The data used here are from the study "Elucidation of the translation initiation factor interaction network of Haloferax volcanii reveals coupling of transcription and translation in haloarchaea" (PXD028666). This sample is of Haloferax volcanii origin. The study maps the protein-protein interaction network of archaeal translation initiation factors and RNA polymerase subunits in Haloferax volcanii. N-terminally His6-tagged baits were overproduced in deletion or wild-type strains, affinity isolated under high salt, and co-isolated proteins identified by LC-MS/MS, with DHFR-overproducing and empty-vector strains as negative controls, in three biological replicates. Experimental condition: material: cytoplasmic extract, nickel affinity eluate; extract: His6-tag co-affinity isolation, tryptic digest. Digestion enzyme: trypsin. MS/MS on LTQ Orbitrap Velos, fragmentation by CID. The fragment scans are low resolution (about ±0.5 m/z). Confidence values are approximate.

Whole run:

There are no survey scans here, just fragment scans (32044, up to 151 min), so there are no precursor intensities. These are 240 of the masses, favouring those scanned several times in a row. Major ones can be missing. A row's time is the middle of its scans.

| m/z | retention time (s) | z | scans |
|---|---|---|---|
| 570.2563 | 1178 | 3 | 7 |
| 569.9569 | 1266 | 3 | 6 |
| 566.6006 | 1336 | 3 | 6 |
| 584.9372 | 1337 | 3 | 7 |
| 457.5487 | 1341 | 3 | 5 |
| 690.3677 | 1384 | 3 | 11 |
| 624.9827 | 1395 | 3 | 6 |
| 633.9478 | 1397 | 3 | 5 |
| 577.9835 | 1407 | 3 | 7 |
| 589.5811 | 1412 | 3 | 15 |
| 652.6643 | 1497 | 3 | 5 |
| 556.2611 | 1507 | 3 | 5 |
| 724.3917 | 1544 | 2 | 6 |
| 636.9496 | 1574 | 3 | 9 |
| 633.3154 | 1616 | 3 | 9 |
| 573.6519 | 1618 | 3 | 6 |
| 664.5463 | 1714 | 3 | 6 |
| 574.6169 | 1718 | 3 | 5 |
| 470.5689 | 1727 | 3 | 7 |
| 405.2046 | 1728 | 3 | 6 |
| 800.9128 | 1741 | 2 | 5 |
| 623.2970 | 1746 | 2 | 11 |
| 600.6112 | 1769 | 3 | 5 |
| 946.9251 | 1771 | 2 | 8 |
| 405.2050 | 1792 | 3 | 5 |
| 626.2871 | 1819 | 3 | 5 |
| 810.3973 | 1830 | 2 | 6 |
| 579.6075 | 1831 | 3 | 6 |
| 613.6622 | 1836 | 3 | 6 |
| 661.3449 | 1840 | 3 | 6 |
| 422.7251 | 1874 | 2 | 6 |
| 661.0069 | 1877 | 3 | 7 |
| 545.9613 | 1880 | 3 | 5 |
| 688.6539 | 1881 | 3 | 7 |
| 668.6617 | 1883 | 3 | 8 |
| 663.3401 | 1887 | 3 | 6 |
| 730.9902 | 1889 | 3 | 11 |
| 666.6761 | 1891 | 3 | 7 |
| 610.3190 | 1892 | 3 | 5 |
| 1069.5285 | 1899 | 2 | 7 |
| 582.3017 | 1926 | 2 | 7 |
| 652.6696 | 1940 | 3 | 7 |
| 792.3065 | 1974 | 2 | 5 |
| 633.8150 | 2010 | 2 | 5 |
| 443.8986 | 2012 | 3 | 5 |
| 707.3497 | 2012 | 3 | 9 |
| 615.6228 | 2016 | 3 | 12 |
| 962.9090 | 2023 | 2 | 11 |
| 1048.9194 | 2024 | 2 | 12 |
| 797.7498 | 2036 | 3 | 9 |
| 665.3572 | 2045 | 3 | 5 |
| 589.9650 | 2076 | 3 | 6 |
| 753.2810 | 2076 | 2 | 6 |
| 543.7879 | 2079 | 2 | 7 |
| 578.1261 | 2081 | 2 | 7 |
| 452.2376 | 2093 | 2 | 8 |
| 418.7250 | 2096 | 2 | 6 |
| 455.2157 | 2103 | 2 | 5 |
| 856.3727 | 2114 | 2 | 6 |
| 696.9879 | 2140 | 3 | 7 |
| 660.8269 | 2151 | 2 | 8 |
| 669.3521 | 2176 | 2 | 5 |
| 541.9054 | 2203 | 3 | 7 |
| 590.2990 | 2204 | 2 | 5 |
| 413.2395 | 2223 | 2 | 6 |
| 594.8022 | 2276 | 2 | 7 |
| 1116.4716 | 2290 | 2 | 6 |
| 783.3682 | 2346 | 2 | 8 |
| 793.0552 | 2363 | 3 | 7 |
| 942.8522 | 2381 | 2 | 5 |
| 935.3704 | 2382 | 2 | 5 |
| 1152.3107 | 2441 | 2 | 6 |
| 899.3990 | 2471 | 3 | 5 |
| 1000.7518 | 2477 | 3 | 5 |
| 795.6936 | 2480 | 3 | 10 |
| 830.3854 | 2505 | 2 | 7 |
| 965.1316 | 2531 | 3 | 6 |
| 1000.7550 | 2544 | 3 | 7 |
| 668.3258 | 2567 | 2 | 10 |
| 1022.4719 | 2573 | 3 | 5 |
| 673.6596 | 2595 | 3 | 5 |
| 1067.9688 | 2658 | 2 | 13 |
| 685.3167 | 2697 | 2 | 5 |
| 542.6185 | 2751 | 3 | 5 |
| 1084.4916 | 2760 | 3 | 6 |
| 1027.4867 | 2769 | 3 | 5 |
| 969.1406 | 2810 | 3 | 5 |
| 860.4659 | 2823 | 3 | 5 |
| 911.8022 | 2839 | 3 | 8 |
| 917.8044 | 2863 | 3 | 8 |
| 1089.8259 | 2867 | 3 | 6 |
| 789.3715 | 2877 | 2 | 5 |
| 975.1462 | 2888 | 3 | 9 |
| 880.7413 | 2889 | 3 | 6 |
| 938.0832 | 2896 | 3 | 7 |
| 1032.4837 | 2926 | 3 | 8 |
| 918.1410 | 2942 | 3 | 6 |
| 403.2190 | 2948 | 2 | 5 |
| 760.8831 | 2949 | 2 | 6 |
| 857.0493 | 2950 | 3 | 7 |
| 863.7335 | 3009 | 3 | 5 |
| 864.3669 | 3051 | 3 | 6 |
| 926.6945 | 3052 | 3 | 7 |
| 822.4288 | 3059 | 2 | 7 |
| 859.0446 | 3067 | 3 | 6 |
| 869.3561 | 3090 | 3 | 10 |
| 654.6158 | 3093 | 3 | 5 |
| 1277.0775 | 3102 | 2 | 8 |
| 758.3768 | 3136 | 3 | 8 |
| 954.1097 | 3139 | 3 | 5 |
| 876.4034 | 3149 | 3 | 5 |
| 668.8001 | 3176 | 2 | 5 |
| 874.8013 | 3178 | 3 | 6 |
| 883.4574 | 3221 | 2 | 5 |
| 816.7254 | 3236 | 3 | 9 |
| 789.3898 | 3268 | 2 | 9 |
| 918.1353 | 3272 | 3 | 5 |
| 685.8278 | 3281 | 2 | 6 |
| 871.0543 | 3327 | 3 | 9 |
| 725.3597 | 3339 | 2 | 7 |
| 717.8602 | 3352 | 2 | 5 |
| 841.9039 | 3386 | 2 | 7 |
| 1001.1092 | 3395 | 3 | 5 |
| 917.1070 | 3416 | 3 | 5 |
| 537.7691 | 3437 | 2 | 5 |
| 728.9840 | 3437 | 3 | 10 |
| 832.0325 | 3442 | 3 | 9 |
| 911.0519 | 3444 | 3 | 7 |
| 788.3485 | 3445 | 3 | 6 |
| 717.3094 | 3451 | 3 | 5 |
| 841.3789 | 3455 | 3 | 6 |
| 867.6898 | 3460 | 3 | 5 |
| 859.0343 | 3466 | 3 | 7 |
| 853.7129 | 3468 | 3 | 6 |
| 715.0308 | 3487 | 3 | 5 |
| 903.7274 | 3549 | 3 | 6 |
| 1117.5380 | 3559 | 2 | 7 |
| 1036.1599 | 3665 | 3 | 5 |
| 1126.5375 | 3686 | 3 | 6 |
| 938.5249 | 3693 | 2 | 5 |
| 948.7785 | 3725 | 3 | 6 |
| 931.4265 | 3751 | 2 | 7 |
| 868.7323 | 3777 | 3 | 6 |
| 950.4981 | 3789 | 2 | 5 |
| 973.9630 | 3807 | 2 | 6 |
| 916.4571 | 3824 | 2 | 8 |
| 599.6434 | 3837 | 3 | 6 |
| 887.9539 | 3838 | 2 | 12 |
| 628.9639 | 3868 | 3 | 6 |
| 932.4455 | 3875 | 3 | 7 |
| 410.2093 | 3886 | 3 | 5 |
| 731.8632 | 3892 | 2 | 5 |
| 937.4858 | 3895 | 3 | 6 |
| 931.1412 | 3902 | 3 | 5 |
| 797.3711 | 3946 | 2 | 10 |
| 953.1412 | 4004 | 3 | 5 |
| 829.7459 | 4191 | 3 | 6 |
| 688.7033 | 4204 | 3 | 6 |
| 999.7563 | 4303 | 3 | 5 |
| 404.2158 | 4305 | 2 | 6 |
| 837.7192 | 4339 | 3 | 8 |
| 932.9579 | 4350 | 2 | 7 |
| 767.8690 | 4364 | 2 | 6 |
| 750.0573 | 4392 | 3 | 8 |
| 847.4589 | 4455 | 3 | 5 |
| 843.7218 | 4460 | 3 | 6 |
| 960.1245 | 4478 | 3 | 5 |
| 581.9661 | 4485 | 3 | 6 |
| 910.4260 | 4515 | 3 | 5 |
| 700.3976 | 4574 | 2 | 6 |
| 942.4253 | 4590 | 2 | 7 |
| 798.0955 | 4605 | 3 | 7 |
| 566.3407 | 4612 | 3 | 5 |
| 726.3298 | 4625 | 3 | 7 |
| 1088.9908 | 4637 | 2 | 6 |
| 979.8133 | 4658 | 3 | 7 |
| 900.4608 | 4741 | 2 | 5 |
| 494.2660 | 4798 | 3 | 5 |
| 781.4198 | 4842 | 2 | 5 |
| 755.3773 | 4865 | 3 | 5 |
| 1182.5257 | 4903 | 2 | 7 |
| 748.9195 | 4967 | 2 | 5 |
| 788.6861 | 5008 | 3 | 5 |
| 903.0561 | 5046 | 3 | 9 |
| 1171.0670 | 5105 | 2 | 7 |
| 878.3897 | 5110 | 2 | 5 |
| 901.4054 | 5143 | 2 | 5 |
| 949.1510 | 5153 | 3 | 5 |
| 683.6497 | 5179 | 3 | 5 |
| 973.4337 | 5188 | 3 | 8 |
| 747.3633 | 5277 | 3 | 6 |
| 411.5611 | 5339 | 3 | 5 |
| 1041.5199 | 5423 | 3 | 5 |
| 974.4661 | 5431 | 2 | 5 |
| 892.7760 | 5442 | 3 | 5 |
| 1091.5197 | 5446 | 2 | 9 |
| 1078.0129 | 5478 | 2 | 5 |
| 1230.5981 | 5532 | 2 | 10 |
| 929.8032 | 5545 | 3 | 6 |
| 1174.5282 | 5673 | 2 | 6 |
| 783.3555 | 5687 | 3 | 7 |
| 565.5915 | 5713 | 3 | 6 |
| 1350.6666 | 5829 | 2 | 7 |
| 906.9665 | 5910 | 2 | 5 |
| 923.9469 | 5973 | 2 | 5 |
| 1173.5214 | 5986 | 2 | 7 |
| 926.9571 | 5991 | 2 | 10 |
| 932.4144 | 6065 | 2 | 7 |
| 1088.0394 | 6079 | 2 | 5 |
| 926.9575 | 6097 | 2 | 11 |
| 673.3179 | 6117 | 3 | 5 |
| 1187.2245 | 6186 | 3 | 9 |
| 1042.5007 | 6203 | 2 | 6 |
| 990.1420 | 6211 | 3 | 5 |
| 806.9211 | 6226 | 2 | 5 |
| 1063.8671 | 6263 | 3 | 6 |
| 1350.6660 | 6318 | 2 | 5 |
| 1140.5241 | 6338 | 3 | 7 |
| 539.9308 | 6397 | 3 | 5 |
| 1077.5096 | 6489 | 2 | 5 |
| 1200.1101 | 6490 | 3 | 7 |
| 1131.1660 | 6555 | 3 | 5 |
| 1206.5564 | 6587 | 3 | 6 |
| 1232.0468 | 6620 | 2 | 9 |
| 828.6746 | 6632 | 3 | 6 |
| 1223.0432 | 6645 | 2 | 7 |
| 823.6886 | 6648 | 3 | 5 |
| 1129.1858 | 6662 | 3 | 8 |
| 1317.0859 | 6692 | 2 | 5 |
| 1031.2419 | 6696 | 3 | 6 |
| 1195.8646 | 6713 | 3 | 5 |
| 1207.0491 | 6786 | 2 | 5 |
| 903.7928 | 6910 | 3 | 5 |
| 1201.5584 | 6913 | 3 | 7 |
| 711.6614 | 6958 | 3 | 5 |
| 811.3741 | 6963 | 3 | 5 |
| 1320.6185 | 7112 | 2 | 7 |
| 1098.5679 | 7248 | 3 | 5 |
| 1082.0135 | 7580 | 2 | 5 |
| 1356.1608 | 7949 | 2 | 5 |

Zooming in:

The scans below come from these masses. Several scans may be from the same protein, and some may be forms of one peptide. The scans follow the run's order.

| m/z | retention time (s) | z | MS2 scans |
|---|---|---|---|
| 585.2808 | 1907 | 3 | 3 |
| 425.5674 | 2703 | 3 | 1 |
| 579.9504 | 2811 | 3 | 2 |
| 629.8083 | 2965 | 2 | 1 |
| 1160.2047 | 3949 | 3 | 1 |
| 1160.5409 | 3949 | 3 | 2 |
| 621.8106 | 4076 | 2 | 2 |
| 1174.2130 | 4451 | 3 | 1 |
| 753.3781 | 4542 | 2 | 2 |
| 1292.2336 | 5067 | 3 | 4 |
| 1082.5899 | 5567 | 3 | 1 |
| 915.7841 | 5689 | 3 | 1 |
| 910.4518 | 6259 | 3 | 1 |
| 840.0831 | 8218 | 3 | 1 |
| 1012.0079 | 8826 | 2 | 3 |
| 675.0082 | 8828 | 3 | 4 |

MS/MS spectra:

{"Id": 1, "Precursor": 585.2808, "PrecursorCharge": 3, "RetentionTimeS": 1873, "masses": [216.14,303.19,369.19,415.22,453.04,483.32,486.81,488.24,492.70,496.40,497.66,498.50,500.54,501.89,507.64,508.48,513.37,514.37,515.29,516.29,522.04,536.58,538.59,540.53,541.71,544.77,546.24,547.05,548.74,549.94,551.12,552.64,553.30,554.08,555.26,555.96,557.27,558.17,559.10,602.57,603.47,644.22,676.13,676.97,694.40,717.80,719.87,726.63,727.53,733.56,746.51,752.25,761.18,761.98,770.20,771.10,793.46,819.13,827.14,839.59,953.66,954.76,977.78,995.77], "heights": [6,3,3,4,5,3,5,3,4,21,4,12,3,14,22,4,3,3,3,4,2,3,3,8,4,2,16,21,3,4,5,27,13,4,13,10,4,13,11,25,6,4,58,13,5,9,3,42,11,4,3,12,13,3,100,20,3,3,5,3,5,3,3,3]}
Peak identities: 514.37 -> y4, 496.40 -> y8(2+), 552.64 -> y9(2+) +I, 602.57 -> y10(2+) +V, 676.13 -> y11(2+) +F, 726.63 -> y12(2+) +T, 770.20 -> y13(2+) +S, 827.14 -> y14(2+) +N, 216.14 -> b2 +TN, 303.19 -> b3 +S, 551.12 -> b5 +TF, 717.80 -> y12-NH3(2+) or y12-H2O(2+)
Leading candidate: TNSTFVISSM(ox)RDSHR [near certain]
Protein: Lrp/AsnC family transcriptional regulator (FQA18_02725, A0A558GEG8)

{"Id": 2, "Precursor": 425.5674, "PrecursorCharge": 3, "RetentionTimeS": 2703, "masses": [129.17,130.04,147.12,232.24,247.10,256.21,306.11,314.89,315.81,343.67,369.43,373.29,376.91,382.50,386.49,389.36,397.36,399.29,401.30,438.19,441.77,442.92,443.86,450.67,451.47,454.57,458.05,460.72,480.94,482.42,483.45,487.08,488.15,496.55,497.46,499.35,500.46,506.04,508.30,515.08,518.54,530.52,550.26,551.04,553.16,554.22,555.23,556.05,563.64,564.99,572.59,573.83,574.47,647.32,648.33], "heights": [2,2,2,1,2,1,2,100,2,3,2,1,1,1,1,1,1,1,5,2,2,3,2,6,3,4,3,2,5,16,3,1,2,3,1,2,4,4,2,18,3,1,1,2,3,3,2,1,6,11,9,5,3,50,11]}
Peak identities: 147.12 -> y1 +K, 314.89 -> y5(2+), 515.08 -> y8(2+) +ERD, 572.59 -> y9(2+) +D, 647.32 -> b5, 508.30 -> b8(2+) +VRL, 564.99 -> b9(2+) +L, 648.33 -> b5 M+1
Leading candidate: MDERDVRLLK [near certain]
Protein: Lrp/AsnC family transcriptional regulator (FQA18_02725, A0A558GEG8)

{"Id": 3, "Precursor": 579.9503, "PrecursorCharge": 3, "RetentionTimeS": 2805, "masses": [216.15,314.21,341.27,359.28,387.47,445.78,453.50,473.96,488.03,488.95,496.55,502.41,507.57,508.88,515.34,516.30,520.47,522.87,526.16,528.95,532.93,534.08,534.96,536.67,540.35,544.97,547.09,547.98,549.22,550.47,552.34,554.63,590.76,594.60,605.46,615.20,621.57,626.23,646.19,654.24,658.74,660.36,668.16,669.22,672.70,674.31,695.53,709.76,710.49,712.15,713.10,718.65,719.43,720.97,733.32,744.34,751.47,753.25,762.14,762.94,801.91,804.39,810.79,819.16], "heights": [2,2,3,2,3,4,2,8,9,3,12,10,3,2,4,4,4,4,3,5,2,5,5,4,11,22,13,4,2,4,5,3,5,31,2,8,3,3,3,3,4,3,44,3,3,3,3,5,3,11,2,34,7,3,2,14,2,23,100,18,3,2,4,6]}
Compared with scan 1, this peptide measures about 15.99 Da lighter. Shared peaks include that scan's b2. Shifted by that mass, divided by the ion's charge: scan 1's y8(2+) to 488.03, y9(2+) to 544.97, y10(2+) to 594.60, y11(2+) to 668.16, y12(2+) to 718.65.
Peak identities: 488.03 -> y8(2+), 544.97 -> y9(2+) +I, 594.60 -> y10(2+) +V, 668.16 -> y11(2+) +F, 718.65 -> y12(2+) +T, 762.14 -> y13(2+) +S, 216.15 -> b2 +TN, 502.41 -> y13-H2O(3+), 753.25 -> y13-H2O(2+) or y13-NH3(2+)
Leading candidate: TNSTFVISSMRDSHR [near certain]
Protein: Lrp/AsnC family transcriptional regulator (FQA18_02725, A0A558GEG8)

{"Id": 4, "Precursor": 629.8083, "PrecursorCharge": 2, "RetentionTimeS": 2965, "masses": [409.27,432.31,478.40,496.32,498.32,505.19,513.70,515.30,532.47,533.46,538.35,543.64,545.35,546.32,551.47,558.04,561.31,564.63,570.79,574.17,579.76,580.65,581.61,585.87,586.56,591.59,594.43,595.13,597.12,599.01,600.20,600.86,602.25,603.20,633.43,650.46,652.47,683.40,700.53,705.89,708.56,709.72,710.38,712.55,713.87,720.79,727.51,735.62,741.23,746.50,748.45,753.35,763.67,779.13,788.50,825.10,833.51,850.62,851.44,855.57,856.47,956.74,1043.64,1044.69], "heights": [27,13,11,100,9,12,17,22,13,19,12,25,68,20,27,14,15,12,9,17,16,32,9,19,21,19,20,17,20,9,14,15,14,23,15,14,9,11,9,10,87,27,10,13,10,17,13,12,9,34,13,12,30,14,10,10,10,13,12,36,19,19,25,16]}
Peak identities: 409.27 -> y3 +SM(ox)R, 496.32 -> y4 +S, 708.56 -> y6 +VI, 855.57 -> y7 +F, 956.74 -> y8 +T, 1043.64 -> y9 +S, 551.47 -> b5, 650.46 -> b6 +V, 850.62 -> b8 +IS, 633.43 -> b6-NH3, 746.50 -> b7-NH3, 833.51 -> b8-NH3, 709.72 -> y6 M+1, 856.47 -> y7 M+1, 1044.69 -> y9 M+1
Leading candidate: TNSTFVISSM(ox)R [near certain]
Protein: Lrp/AsnC family transcriptional regulator (FQA18_02725, A0A558GEG8)

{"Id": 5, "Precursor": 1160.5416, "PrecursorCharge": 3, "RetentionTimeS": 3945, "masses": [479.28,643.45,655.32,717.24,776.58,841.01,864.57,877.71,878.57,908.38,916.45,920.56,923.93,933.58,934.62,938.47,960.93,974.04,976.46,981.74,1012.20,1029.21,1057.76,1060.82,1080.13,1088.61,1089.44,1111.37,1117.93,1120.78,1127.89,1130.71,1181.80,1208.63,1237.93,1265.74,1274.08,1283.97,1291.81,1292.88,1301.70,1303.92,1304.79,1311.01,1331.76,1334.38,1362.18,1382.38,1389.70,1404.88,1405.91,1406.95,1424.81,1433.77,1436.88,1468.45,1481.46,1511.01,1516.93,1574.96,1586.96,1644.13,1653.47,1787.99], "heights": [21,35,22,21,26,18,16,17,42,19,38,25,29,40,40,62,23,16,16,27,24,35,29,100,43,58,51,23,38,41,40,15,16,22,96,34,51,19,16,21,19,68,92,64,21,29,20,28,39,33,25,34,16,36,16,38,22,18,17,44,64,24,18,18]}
Peak identities: 776.58 -> y8, 877.71 -> y9 +T, 1303.92 -> y13, 1404.88 -> y14 +T, 1274.08 -> y26(2+), 933.58 -> b9, 717.24 -> b14(2+), 1574.96 -> b16 +AA, 938.47 -> b19(2+) +DDA, 974.04 -> b20(2+) +A, 1301.70 -> b26(2+), 1029.21 -> b21-H2O(2+), 1292.88 -> b26-H2O(2+), 1644.13 -> b34-H2O(2+), 1088.61 -> b22(2+) or y33(3+), 1405.91 -> y14 M+1
Leading candidate: SERTAATTDPDATDAADDAAQTPTEVTSGSTAVVR as its M+1 isotope [very likely]
Protein: Acetolactate synthase (ilvB, A0A6C0UTR6)

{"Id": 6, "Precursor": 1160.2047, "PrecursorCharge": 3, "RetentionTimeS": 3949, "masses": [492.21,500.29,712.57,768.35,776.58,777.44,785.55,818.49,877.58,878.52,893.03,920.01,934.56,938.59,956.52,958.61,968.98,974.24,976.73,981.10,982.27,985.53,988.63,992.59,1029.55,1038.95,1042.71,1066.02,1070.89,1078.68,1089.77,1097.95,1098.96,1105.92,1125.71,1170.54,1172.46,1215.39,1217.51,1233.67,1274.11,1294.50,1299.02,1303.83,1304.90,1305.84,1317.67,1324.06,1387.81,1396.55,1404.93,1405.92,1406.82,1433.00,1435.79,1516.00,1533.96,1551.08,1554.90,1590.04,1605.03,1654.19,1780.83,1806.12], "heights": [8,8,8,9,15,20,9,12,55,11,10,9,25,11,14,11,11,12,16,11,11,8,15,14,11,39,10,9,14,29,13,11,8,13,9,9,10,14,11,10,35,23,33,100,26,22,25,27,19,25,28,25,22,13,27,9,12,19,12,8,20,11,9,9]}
Peak identities: 776.58 -> y8, 877.58 -> y9 +T, 976.73 -> y10 +V, 1303.83 -> y13 +PTE, 1404.93 -> y14 +T, 988.63 -> y20(2+), 818.49 -> b8, 1317.67 -> b13, 938.59 -> b19(2+), 974.24 -> b20(2+) +A, 1387.81 -> y14-NH3, 878.52 -> y9 M+1, 1304.90 -> y13 M+1, 1405.92 -> y14 M+1
Leading candidate: SERTAATTDPDATDAADDAAQTPTEVTSGSTAVVR [very likely]
Protein: Acetolactate synthase (ilvB, A0A6C0UTR6)

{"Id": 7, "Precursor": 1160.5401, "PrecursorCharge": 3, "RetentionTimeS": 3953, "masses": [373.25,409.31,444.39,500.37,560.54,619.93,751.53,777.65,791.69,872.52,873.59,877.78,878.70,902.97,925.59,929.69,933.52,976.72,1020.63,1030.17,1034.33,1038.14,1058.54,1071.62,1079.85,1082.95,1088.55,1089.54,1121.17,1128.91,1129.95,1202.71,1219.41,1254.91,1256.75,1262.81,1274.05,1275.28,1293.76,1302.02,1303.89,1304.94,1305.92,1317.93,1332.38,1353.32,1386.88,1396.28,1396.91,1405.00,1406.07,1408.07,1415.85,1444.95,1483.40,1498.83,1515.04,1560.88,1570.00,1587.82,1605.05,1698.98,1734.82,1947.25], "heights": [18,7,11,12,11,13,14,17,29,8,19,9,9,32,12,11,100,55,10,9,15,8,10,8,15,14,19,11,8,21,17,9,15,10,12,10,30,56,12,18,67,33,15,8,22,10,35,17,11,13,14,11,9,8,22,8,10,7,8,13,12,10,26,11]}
Peak identities: 444.39 -> y4, 877.78 -> y9, 976.72 -> y10 +V, 1303.89 -> y13 +PTE, 1405.00 -> y14 +T, 1274.05 -> y26(2+), 933.52 -> b9, 902.97 -> b18(2+), 1038.14 -> b21(2+) +AAQ, 1302.02 -> b26(2+), 929.69 -> b19-H2O(2+), 373.25 -> y3 or b3, 1386.88 -> b28-H2O(2+) or y14-H2O, 1304.94 -> y13 M+1
Leading candidate: SERTAATTDPDATDAADDAAQTPTEVTSGSTAVVR as its M+1 isotope [very likely]
Protein: Acetolactate synthase (ilvB, A0A6C0UTR6)

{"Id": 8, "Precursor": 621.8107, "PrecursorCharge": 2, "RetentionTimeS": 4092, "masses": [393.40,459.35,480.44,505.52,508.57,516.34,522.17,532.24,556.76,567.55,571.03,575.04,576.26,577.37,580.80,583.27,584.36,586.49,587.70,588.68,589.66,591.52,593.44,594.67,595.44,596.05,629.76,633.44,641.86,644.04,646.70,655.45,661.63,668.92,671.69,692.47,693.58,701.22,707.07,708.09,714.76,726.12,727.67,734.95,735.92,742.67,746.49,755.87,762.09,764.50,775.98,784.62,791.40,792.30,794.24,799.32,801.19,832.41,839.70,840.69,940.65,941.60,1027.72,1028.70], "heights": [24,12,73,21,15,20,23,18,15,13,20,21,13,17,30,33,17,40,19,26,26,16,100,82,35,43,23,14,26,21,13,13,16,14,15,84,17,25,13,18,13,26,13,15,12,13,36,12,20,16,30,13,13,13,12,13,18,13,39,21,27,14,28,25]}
Compared with scan 4, the neutral mass is about 16.00 Da lighter. Shifted by that mass: that scan's y3 to 393.40, y4 to 480.44, y6 to 692.47, y7 to 839.70, y8 to 940.65.
Peak identities: 393.40 -> y3 +SMR, 480.44 -> y4 +S, 593.44 -> y5 +I, 692.47 -> y6 +V, 839.70 -> y7 +F, 940.65 -> y8 +T, 1027.72 -> y9 +S, 633.44 -> b6-NH3, 693.58 -> y6 M+1, 840.69 -> y7 M+1, 941.60 -> y8 M+1
Leading candidate: TNSTFVISSMR [near certain]
Protein: Lrp/AsnC family transcriptional regulator (FQA18_02725, A0A558GEG8)

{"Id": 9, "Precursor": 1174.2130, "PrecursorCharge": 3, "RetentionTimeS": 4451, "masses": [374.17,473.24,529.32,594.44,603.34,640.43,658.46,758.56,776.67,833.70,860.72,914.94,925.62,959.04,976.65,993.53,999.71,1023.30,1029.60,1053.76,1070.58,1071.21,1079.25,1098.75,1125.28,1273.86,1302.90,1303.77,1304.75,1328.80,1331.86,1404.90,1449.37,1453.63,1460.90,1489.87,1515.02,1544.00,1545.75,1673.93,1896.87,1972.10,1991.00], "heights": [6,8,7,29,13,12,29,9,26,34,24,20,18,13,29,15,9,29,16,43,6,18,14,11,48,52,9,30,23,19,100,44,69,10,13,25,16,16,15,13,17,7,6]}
Compared with scan 6, this peptide measures about 42.02 Da heavier. Shared peaks include that scan's y8, y10, y13 and y14.
Peak identities: 776.67 -> y8, 976.65 -> y10 +VT, 1303.77 -> y13 +PTE, 1404.90 -> y14 +T, 1273.86 -> y26(2+), 658.46 -> b6, 594.44 -> b11(2+), 1545.75 -> b15, 1673.93 -> b34(2+), 758.56 -> y8-H2O, 640.43 -> b6-H2O, 914.94 -> b18-H2O(2+), 1972.10 -> b20-NH3, 860.72 -> b8 or y9-NH3, 1304.75 -> y13 M+1
Leading candidate: (ac)-SERTAATTDPDATDAADDAAQTPTEVTSGSTAVVR [very likely]
Protein: Acetolactate synthase (ilvB, A0A6C0UTR6)

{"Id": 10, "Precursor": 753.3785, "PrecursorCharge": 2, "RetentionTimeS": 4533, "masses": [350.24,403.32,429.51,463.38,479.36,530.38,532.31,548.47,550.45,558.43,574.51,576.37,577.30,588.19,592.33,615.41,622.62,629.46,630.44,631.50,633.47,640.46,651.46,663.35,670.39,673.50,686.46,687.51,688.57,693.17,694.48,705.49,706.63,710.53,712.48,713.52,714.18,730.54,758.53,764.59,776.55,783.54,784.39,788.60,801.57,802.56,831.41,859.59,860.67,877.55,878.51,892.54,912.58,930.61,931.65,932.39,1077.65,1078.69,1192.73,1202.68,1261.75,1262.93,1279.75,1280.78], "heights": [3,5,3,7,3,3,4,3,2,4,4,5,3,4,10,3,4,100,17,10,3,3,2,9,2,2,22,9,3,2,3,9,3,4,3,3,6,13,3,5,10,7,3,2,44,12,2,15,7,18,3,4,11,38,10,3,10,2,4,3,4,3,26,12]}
Peak identities: 403.32 -> y3 +VER, 532.31 -> y4 +E, 629.46 -> y5 +P, 730.54 -> y6 +T, 801.57 -> y7 +A, 930.61 -> y8 +E, 1077.65 -> y9 +F, 1192.73 -> y10 +D, 1279.75 -> y11 +S, 640.46 -> y11(2+), 429.51 -> b4, 576.37 -> b5 +F, 705.49 -> b6 +E, 776.55 -> b7 +A, 877.55 -> b8 +T, 1202.68 -> b11 +PEV, 712.48 -> y6-H2O, 713.52 -> y6-NH3, 783.54 -> y7-H2O, 912.58 -> y8-H2O, 1261.75 -> y11-H2O, 558.43 -> b5-H2O, 758.53 -> b7-H2O, 859.59 -> b8-H2O, 548.47 -> a5, 630.44 -> y5 M+1, 706.63 -> b6 M+1, 784.39 -> y7-H2O M+1, 802.56 -> y7 M+1, 860.67 -> b8-H2O M+1, 878.51 -> b8 M+1, 931.65 -> y8 M+1, 1078.69 -> y9 M+1, 1262.93 -> y11-H2O M+1, 1280.78 -> y11 M+1
Leading candidate: LISDFEATPEVER [near certain]
Protein: Lrp/AsnC family transcriptional regulator (FQA18_02725, A0A558GEG8)

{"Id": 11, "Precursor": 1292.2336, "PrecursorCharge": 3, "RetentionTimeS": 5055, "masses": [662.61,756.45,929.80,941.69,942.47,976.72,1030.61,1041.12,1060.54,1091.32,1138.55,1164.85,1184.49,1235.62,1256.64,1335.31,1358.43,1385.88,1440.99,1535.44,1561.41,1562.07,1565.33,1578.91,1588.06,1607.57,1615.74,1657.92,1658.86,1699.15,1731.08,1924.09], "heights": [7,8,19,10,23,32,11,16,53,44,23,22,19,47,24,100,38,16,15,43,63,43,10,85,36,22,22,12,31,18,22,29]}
Peak identities: 662.61 -> y6, 929.80 -> y9 +PAV, 976.72 -> y19(2+), 1041.12 -> y20(2+) +E, 1535.44 -> y30(2+), 1578.91 -> y31(2+) +S, 1657.92 -> y33(2+) +SA, 1607.57 -> b33(2+)
Leading candidate: AADSTDSASTAETAATDEVEADGSDDLDHPPAVSSAIER [toss-up]
Protein: Helix-turn-helix domain-containing protein (JK351_09990, A0A8T5CPV2), if the peptide is right

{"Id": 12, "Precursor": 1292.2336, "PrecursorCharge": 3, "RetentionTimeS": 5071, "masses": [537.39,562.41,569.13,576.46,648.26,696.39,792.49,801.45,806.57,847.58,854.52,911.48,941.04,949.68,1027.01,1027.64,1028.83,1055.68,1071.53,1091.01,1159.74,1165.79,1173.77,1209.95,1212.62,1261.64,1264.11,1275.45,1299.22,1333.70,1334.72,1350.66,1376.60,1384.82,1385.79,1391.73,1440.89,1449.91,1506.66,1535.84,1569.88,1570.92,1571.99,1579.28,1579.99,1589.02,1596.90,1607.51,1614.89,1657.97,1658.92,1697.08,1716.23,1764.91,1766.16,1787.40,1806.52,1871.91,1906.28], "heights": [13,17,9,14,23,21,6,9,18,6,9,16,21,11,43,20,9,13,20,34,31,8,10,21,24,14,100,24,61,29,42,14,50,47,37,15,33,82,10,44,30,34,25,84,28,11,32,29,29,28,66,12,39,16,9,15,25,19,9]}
Peak identities: 1391.73 -> y13, 696.39 -> y13(2+), 1506.66 -> y14 +D, 941.04 -> y18(2+), 1091.01 -> y21(2+) +VEA, 1212.62 -> y23(2+) +DE, 1384.82 -> y27(2+), 1657.97 -> y33(2+), 648.26 -> b7, 806.57 -> b9 +AS, 1350.66 -> b15, 1055.68 -> b22(2+), 1607.51 -> b33(2+), 911.48 -> y9-H2O, 1569.88 -> y31-H2O(2+), 1261.64 -> y12-NH3 or b14-H2O
Leading candidate: AADSTDSASTAETAATDEVEADGSDDLDHPPAVSSAIER [very likely]
Protein: Helix-turn-helix domain-containing protein (JK351_09990, A0A8T5CPV2)

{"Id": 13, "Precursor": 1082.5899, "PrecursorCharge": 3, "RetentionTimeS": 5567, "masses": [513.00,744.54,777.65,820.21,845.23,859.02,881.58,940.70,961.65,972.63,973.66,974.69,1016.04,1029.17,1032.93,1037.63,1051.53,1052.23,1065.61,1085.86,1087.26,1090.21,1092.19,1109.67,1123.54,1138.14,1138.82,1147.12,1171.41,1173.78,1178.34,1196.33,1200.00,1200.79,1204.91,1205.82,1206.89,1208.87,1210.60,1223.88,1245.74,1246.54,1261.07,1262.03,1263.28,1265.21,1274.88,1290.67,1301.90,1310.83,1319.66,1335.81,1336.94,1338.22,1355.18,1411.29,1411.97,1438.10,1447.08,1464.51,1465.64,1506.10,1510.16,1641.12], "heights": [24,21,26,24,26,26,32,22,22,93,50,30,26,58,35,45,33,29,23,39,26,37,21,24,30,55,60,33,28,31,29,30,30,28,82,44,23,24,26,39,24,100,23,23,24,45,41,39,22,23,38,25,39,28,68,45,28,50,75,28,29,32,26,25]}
Peak identities: 972.63 -> y8, 1085.86 -> y9 +I, 1301.90 -> y11 +TD, 820.21 -> y14(2+) +HEA, 940.70 -> y16(2+) +KL, 1204.91 -> y22(2+), 1261.07 -> y23(2+) +L, 1510.16 -> y28(2+), 973.66 -> y8 M+1
Leading candidate: LLKAIADLGTGSPEKLHEATDIPVSTIHYR [very likely]
Protein: Lrp/AsnC family transcriptional regulator (FQA18_02725, A0A558GEG8)

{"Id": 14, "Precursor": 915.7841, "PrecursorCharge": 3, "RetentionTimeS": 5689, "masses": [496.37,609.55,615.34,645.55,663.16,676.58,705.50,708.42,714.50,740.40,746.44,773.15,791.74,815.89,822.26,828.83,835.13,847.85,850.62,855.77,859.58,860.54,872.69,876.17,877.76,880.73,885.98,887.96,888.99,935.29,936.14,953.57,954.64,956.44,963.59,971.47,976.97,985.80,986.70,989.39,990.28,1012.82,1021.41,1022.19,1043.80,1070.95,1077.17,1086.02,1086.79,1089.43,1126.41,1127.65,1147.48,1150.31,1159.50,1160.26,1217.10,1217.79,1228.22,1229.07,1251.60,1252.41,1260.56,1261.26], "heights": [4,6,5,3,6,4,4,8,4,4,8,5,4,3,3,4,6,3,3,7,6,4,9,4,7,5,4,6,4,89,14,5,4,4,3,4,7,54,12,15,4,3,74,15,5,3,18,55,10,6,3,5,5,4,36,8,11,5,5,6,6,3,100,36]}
Relative to scan 4, this peptide measures about 1486.73 Da heavier. The peaks in common include scan 4's y4, y7 and y9.
Peak identities: 496.37 -> y4, 609.55 -> y5 +I, 855.77 -> y7 +FV, 1043.80 -> y9 +ST, 822.26 -> y14(2+), 935.29 -> y16(2+) +PE, 985.80 -> y17(2+) +T, 1021.41 -> y18(2+) +A, 1086.02 -> y19(2+) +E, 1159.50 -> y20(2+) +F, 1260.56 -> y22(2+) +SD, 705.50 -> b6
Leading candidate: LISDFEATPEVERTNSTFVISSM(ox)R [near certain]
Protein: Lrp/AsnC family transcriptional regulator (FQA18_02725, A0A558GEG8)

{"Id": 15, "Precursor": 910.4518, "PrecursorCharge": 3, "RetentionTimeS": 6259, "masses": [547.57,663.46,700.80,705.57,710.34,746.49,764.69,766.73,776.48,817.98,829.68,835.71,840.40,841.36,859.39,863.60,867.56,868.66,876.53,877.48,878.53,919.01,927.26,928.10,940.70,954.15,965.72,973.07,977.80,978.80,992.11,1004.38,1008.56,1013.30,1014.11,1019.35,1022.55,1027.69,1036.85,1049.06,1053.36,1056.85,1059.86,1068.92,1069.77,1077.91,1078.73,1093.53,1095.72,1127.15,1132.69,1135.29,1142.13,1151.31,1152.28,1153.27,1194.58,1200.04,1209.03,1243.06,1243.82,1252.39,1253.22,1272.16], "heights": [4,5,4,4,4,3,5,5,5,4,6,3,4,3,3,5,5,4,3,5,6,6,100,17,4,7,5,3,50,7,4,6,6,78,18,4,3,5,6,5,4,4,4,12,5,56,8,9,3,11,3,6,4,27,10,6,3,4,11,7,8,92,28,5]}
Relative to scan 14, the neutral mass is about 16.00 Da lighter. Moved by the same mass, divided by the ion's charge: that scan's y16(2+) to 927.26, y17(2+) to 977.80, y18(2+) to 1013.30, y19(2+) to 1077.91, y20(2+) to 1151.31.
Peak identities: 878.53 -> y15(2+), 927.26 -> y16(2+) +P, 977.80 -> y17(2+) +T, 1013.30 -> y18(2+) +A, 1077.91 -> y19(2+) +E, 1151.31 -> y20(2+) +F, 1209.03 -> y21(2+) +D, 1252.39 -> y22(2+) +S, 776.48 -> b7, 877.48 -> b8 +T
Leading candidate: LISDFEATPEVERTNSTFVISSMR [near certain]
Protein: Lrp/AsnC family transcriptional regulator (FQA18_02725, A0A558GEG8)

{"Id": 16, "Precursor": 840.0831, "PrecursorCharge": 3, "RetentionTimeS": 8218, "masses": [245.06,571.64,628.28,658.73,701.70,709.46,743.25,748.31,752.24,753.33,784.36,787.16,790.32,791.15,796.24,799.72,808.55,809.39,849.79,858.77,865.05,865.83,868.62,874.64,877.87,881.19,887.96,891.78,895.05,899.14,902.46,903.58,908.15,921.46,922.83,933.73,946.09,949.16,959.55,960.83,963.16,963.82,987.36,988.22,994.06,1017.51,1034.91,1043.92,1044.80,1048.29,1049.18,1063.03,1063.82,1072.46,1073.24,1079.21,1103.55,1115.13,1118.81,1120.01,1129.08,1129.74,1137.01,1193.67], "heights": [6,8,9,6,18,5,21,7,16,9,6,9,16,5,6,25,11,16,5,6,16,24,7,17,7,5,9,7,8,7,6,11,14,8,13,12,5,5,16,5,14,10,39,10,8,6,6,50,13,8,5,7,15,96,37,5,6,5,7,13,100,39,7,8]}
Peak identities: 790.32 -> y7, 903.58 -> y8 +L, 701.70 -> b12(2+), 752.24 -> b13(2+) +T, 865.05 -> b15(2+) +LL, 922.83 -> b16(2+) +D, 987.36 -> b17(2+) +E, 1043.92 -> b18(2+) +L, 1072.46 -> b19(2+) +G, 1129.08 -> b20(2+) +I, 743.25 -> b13-H2O(2+), 799.72 -> b14-H2O(2+), 808.55 -> b7 or b14(2+), 791.15 -> y7 M+1
Leading candidate: DSHRALQSYTLETLLDELGIED [near certain]
Protein: Lrp/AsnC family transcriptional regulator (FQA18_02725, A0A558GEG8)

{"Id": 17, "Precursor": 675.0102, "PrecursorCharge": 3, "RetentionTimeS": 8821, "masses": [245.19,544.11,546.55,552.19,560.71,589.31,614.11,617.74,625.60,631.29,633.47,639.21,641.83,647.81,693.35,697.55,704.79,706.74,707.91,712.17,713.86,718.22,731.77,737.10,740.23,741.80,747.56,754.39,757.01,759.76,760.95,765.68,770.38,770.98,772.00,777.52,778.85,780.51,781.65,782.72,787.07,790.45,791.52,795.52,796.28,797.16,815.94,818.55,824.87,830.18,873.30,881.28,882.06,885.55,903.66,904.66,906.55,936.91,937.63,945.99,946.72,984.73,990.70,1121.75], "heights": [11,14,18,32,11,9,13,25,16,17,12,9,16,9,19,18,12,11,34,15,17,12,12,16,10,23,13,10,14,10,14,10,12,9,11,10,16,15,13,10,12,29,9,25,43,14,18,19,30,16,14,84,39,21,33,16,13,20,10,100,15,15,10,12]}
Compared with scan 16, the neutral mass is about 495.22 Da lighter. Recurring here: scan 16's y7 and y8. Moved by the same mass, divided by the ion's charge: that scan's b15(2+) to 617.74 (b11(2+) here), b18(2+) to 796.28 (b14(2+) here), b19(2+) to 824.87 (b15(2+) here), b20(2+) to 881.28 (b16(2+) here).
Peak identities: 546.55 -> y5, 790.45 -> y7 +DE, 903.66 -> y8 +L, 777.52 -> b7, 906.55 -> b8 +E, 617.74 -> b11(2+) +TLL, 796.28 -> b14(2+) +DEL, 824.87 -> b15(2+) +G, 881.28 -> b16(2+) +I, 945.99 -> b17(2+) +E, 885.55 -> y8-H2O, 552.19 -> b10-H2O(2+), 791.52 -> y7 M+1, 904.66 -> y8 M+1
Leading candidate: ALQSYTLETLLDELGIED [very likely]
Protein: Lrp/AsnC family transcriptional regulator (FQA18_02725, A0A558GEG8)

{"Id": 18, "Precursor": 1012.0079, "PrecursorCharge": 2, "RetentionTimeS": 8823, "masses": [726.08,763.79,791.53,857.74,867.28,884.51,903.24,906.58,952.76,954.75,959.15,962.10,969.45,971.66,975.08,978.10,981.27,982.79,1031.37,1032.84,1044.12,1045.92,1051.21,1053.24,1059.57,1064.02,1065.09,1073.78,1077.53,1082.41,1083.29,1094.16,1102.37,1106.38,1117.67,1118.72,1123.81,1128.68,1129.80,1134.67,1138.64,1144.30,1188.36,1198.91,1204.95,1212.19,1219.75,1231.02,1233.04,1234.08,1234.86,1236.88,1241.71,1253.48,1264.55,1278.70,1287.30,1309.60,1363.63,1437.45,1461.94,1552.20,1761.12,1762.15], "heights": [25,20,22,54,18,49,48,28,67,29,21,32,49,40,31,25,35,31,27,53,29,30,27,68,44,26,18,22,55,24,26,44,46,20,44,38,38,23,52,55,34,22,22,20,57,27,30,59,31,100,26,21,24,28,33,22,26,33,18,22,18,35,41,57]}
Peak identities: 1117.67 -> y10, 906.58 -> b8, 1761.12 -> b16, 1118.72 -> y10 M+1
Leading candidate: ALQSYTLETLLDELGIED [toss-up]
Protein: Lrp/AsnC family transcriptional regulator (FQA18_02725, A0A558GEG8), if the peptide is right

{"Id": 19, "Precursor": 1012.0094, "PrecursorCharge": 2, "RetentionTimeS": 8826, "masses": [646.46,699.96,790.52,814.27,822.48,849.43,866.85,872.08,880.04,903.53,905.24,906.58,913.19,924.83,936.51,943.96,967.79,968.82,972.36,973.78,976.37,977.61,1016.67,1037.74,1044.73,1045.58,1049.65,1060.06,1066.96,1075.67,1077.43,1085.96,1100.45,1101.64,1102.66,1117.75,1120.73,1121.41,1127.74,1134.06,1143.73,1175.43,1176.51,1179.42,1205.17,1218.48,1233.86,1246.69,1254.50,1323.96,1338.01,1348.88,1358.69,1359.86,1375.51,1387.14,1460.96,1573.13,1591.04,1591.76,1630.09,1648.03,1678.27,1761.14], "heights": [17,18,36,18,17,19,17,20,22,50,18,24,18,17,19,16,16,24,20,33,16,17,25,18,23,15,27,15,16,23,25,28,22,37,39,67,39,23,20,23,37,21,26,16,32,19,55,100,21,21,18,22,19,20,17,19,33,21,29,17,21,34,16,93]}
Same neutral mass as scan 17, in a different charge state and at about the same time. Shared peaks include scan 17's b8, y7 and y8.
Peak identities: 790.52 -> y7, 903.53 -> y8 +L, 1016.67 -> y9 +L, 1117.75 -> y10 +T, 1246.69 -> y11 +E, 1359.86 -> y12 +L, 1460.96 -> y13 +T, 906.58 -> b8, 1120.73 -> b10 +TL, 1233.86 -> b11 +L, 1348.88 -> b12 +D, 1591.04 -> b14 +EL, 1648.03 -> b15 +G, 1761.14 -> b16 +I, 646.46 -> b6-H2O, 1102.66 -> b10-H2O, 1630.09 -> b15-H2O
Leading candidate: ALQSYTLETLLDELGIED [near certain]
Protein: Lrp/AsnC family transcriptional regulator (FQA18_02725, A0A558GEG8)

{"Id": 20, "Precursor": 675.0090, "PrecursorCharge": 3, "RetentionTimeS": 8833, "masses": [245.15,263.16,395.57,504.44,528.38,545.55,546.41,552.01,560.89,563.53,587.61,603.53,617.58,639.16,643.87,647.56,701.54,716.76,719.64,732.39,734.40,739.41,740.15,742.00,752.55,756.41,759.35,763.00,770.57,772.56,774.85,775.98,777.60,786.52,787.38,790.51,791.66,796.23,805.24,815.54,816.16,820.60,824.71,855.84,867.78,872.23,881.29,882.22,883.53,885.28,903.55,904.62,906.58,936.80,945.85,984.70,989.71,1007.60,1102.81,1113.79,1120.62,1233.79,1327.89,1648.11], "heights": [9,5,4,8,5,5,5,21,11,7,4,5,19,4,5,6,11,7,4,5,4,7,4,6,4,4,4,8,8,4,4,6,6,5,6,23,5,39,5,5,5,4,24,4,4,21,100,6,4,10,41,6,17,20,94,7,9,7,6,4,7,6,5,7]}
Same neutral mass as scan 19, at another charge and at about the same time. The peaks in common include that scan's b8, b10, b11, y7 and y8.
Peak identities: 263.16 -> y2 +ED, 790.51 -> y7, 903.55 -> y8 +L, 563.53 -> b5, 777.60 -> b7 +TL, 906.58 -> b8 +E, 1007.60 -> b9 +T, 504.44 -> b9(2+), 1120.62 -> b10 +L, 560.89 -> b10(2+), 1233.79 -> b11 +L, 617.58 -> b11(2+), 739.41 -> b13(2+) +DE, 796.23 -> b14(2+) +L, 824.71 -> b15(2+) +G, 881.29 -> b16(2+) +I, 945.85 -> b17(2+) +E, 245.15 -> y2-H2O, 528.38 -> y5-H2O, 552.01 -> b10-H2O(2+), 815.54 -> b15-H2O(2+), 872.23 -> b16-H2O(2+), 936.80 -> b17-H2O(2+), 791.66 -> y7 M+1, 904.62 -> y8 M+1
Leading candidate: ALQSYTLETLLDELGIED [near certain]
Protein: Lrp/AsnC family transcriptional regulator (FQA18_02725, A0A558GEG8)

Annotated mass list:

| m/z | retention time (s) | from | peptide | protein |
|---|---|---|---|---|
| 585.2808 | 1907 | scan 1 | TNSTFVISSM(ox)RDSHR | Lrp/AsnC family transcriptional regulator (A0A558GEG8) |
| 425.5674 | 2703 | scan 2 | MDERDVRLLK | Lrp/AsnC family transcriptional regulator (A0A558GEG8) |
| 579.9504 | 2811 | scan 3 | TNSTFVISSMRDSHR | Lrp/AsnC family transcriptional regulator (A0A558GEG8) |
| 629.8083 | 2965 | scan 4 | TNSTFVISSM(ox)R | Lrp/AsnC family transcriptional regulator (A0A558GEG8) |
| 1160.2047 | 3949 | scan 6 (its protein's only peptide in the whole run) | SERTAATTDPDATDAADDAAQTPTEVTSGSTAVVR | ilvB (rests on one peptide) |
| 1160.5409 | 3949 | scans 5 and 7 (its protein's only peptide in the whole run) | SERTAATTDPDATDAADDAAQTPTEVTSGSTAVVR as its M+1 isotope | ilvB (rests on one peptide) |
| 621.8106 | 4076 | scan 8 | TNSTFVISSMR | Lrp/AsnC family transcriptional regulator (A0A558GEG8) |
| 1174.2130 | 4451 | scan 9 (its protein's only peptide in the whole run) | (ac)-SERTAATTDPDATDAADDAAQTPTEVTSGSTAVVR | ilvB (rests on one peptide) |
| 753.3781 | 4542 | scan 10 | LISDFEATPEVER | Lrp/AsnC family transcriptional regulator (A0A558GEG8) |
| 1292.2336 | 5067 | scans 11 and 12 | AADSTDSASTAETAATDEVEADGSDDLDHPPAVSSAIER | Helix-turn-helix domain-containing protein (A0A8T5CPV2) |
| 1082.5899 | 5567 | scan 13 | LLKAIADLGTGSPEKLHEATDIPVSTIHYR | Lrp/AsnC family transcriptional regulator (A0A558GEG8) |
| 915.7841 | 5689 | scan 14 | LISDFEATPEVERTNSTFVISSM(ox)R | Lrp/AsnC family transcriptional regulator (A0A558GEG8) |
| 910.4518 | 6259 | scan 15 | LISDFEATPEVERTNSTFVISSMR | Lrp/AsnC family transcriptional regulator (A0A558GEG8) |
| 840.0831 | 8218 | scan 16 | DSHRALQSYTLETLLDELGIED | Lrp/AsnC family transcriptional regulator (A0A558GEG8) |
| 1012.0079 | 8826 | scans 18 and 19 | ALQSYTLETLLDELGIED | Lrp/AsnC family transcriptional regulator (A0A558GEG8) |
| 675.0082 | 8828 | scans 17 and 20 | ALQSYTLETLLDELGIED | Lrp/AsnC family transcriptional regulator (A0A558GEG8) |

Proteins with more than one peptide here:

- Scans 1, 2, 3, 4, 8, 10, 13, 14, 15, 16, 17, 19 and 20: 8 peptides of Lrp/AsnC family transcriptional regulator (FQA18_02725, A0A558GEG8). These scans cover residues 1-37 and 117-162 of its 162 residues. Scan 18 may belong here too.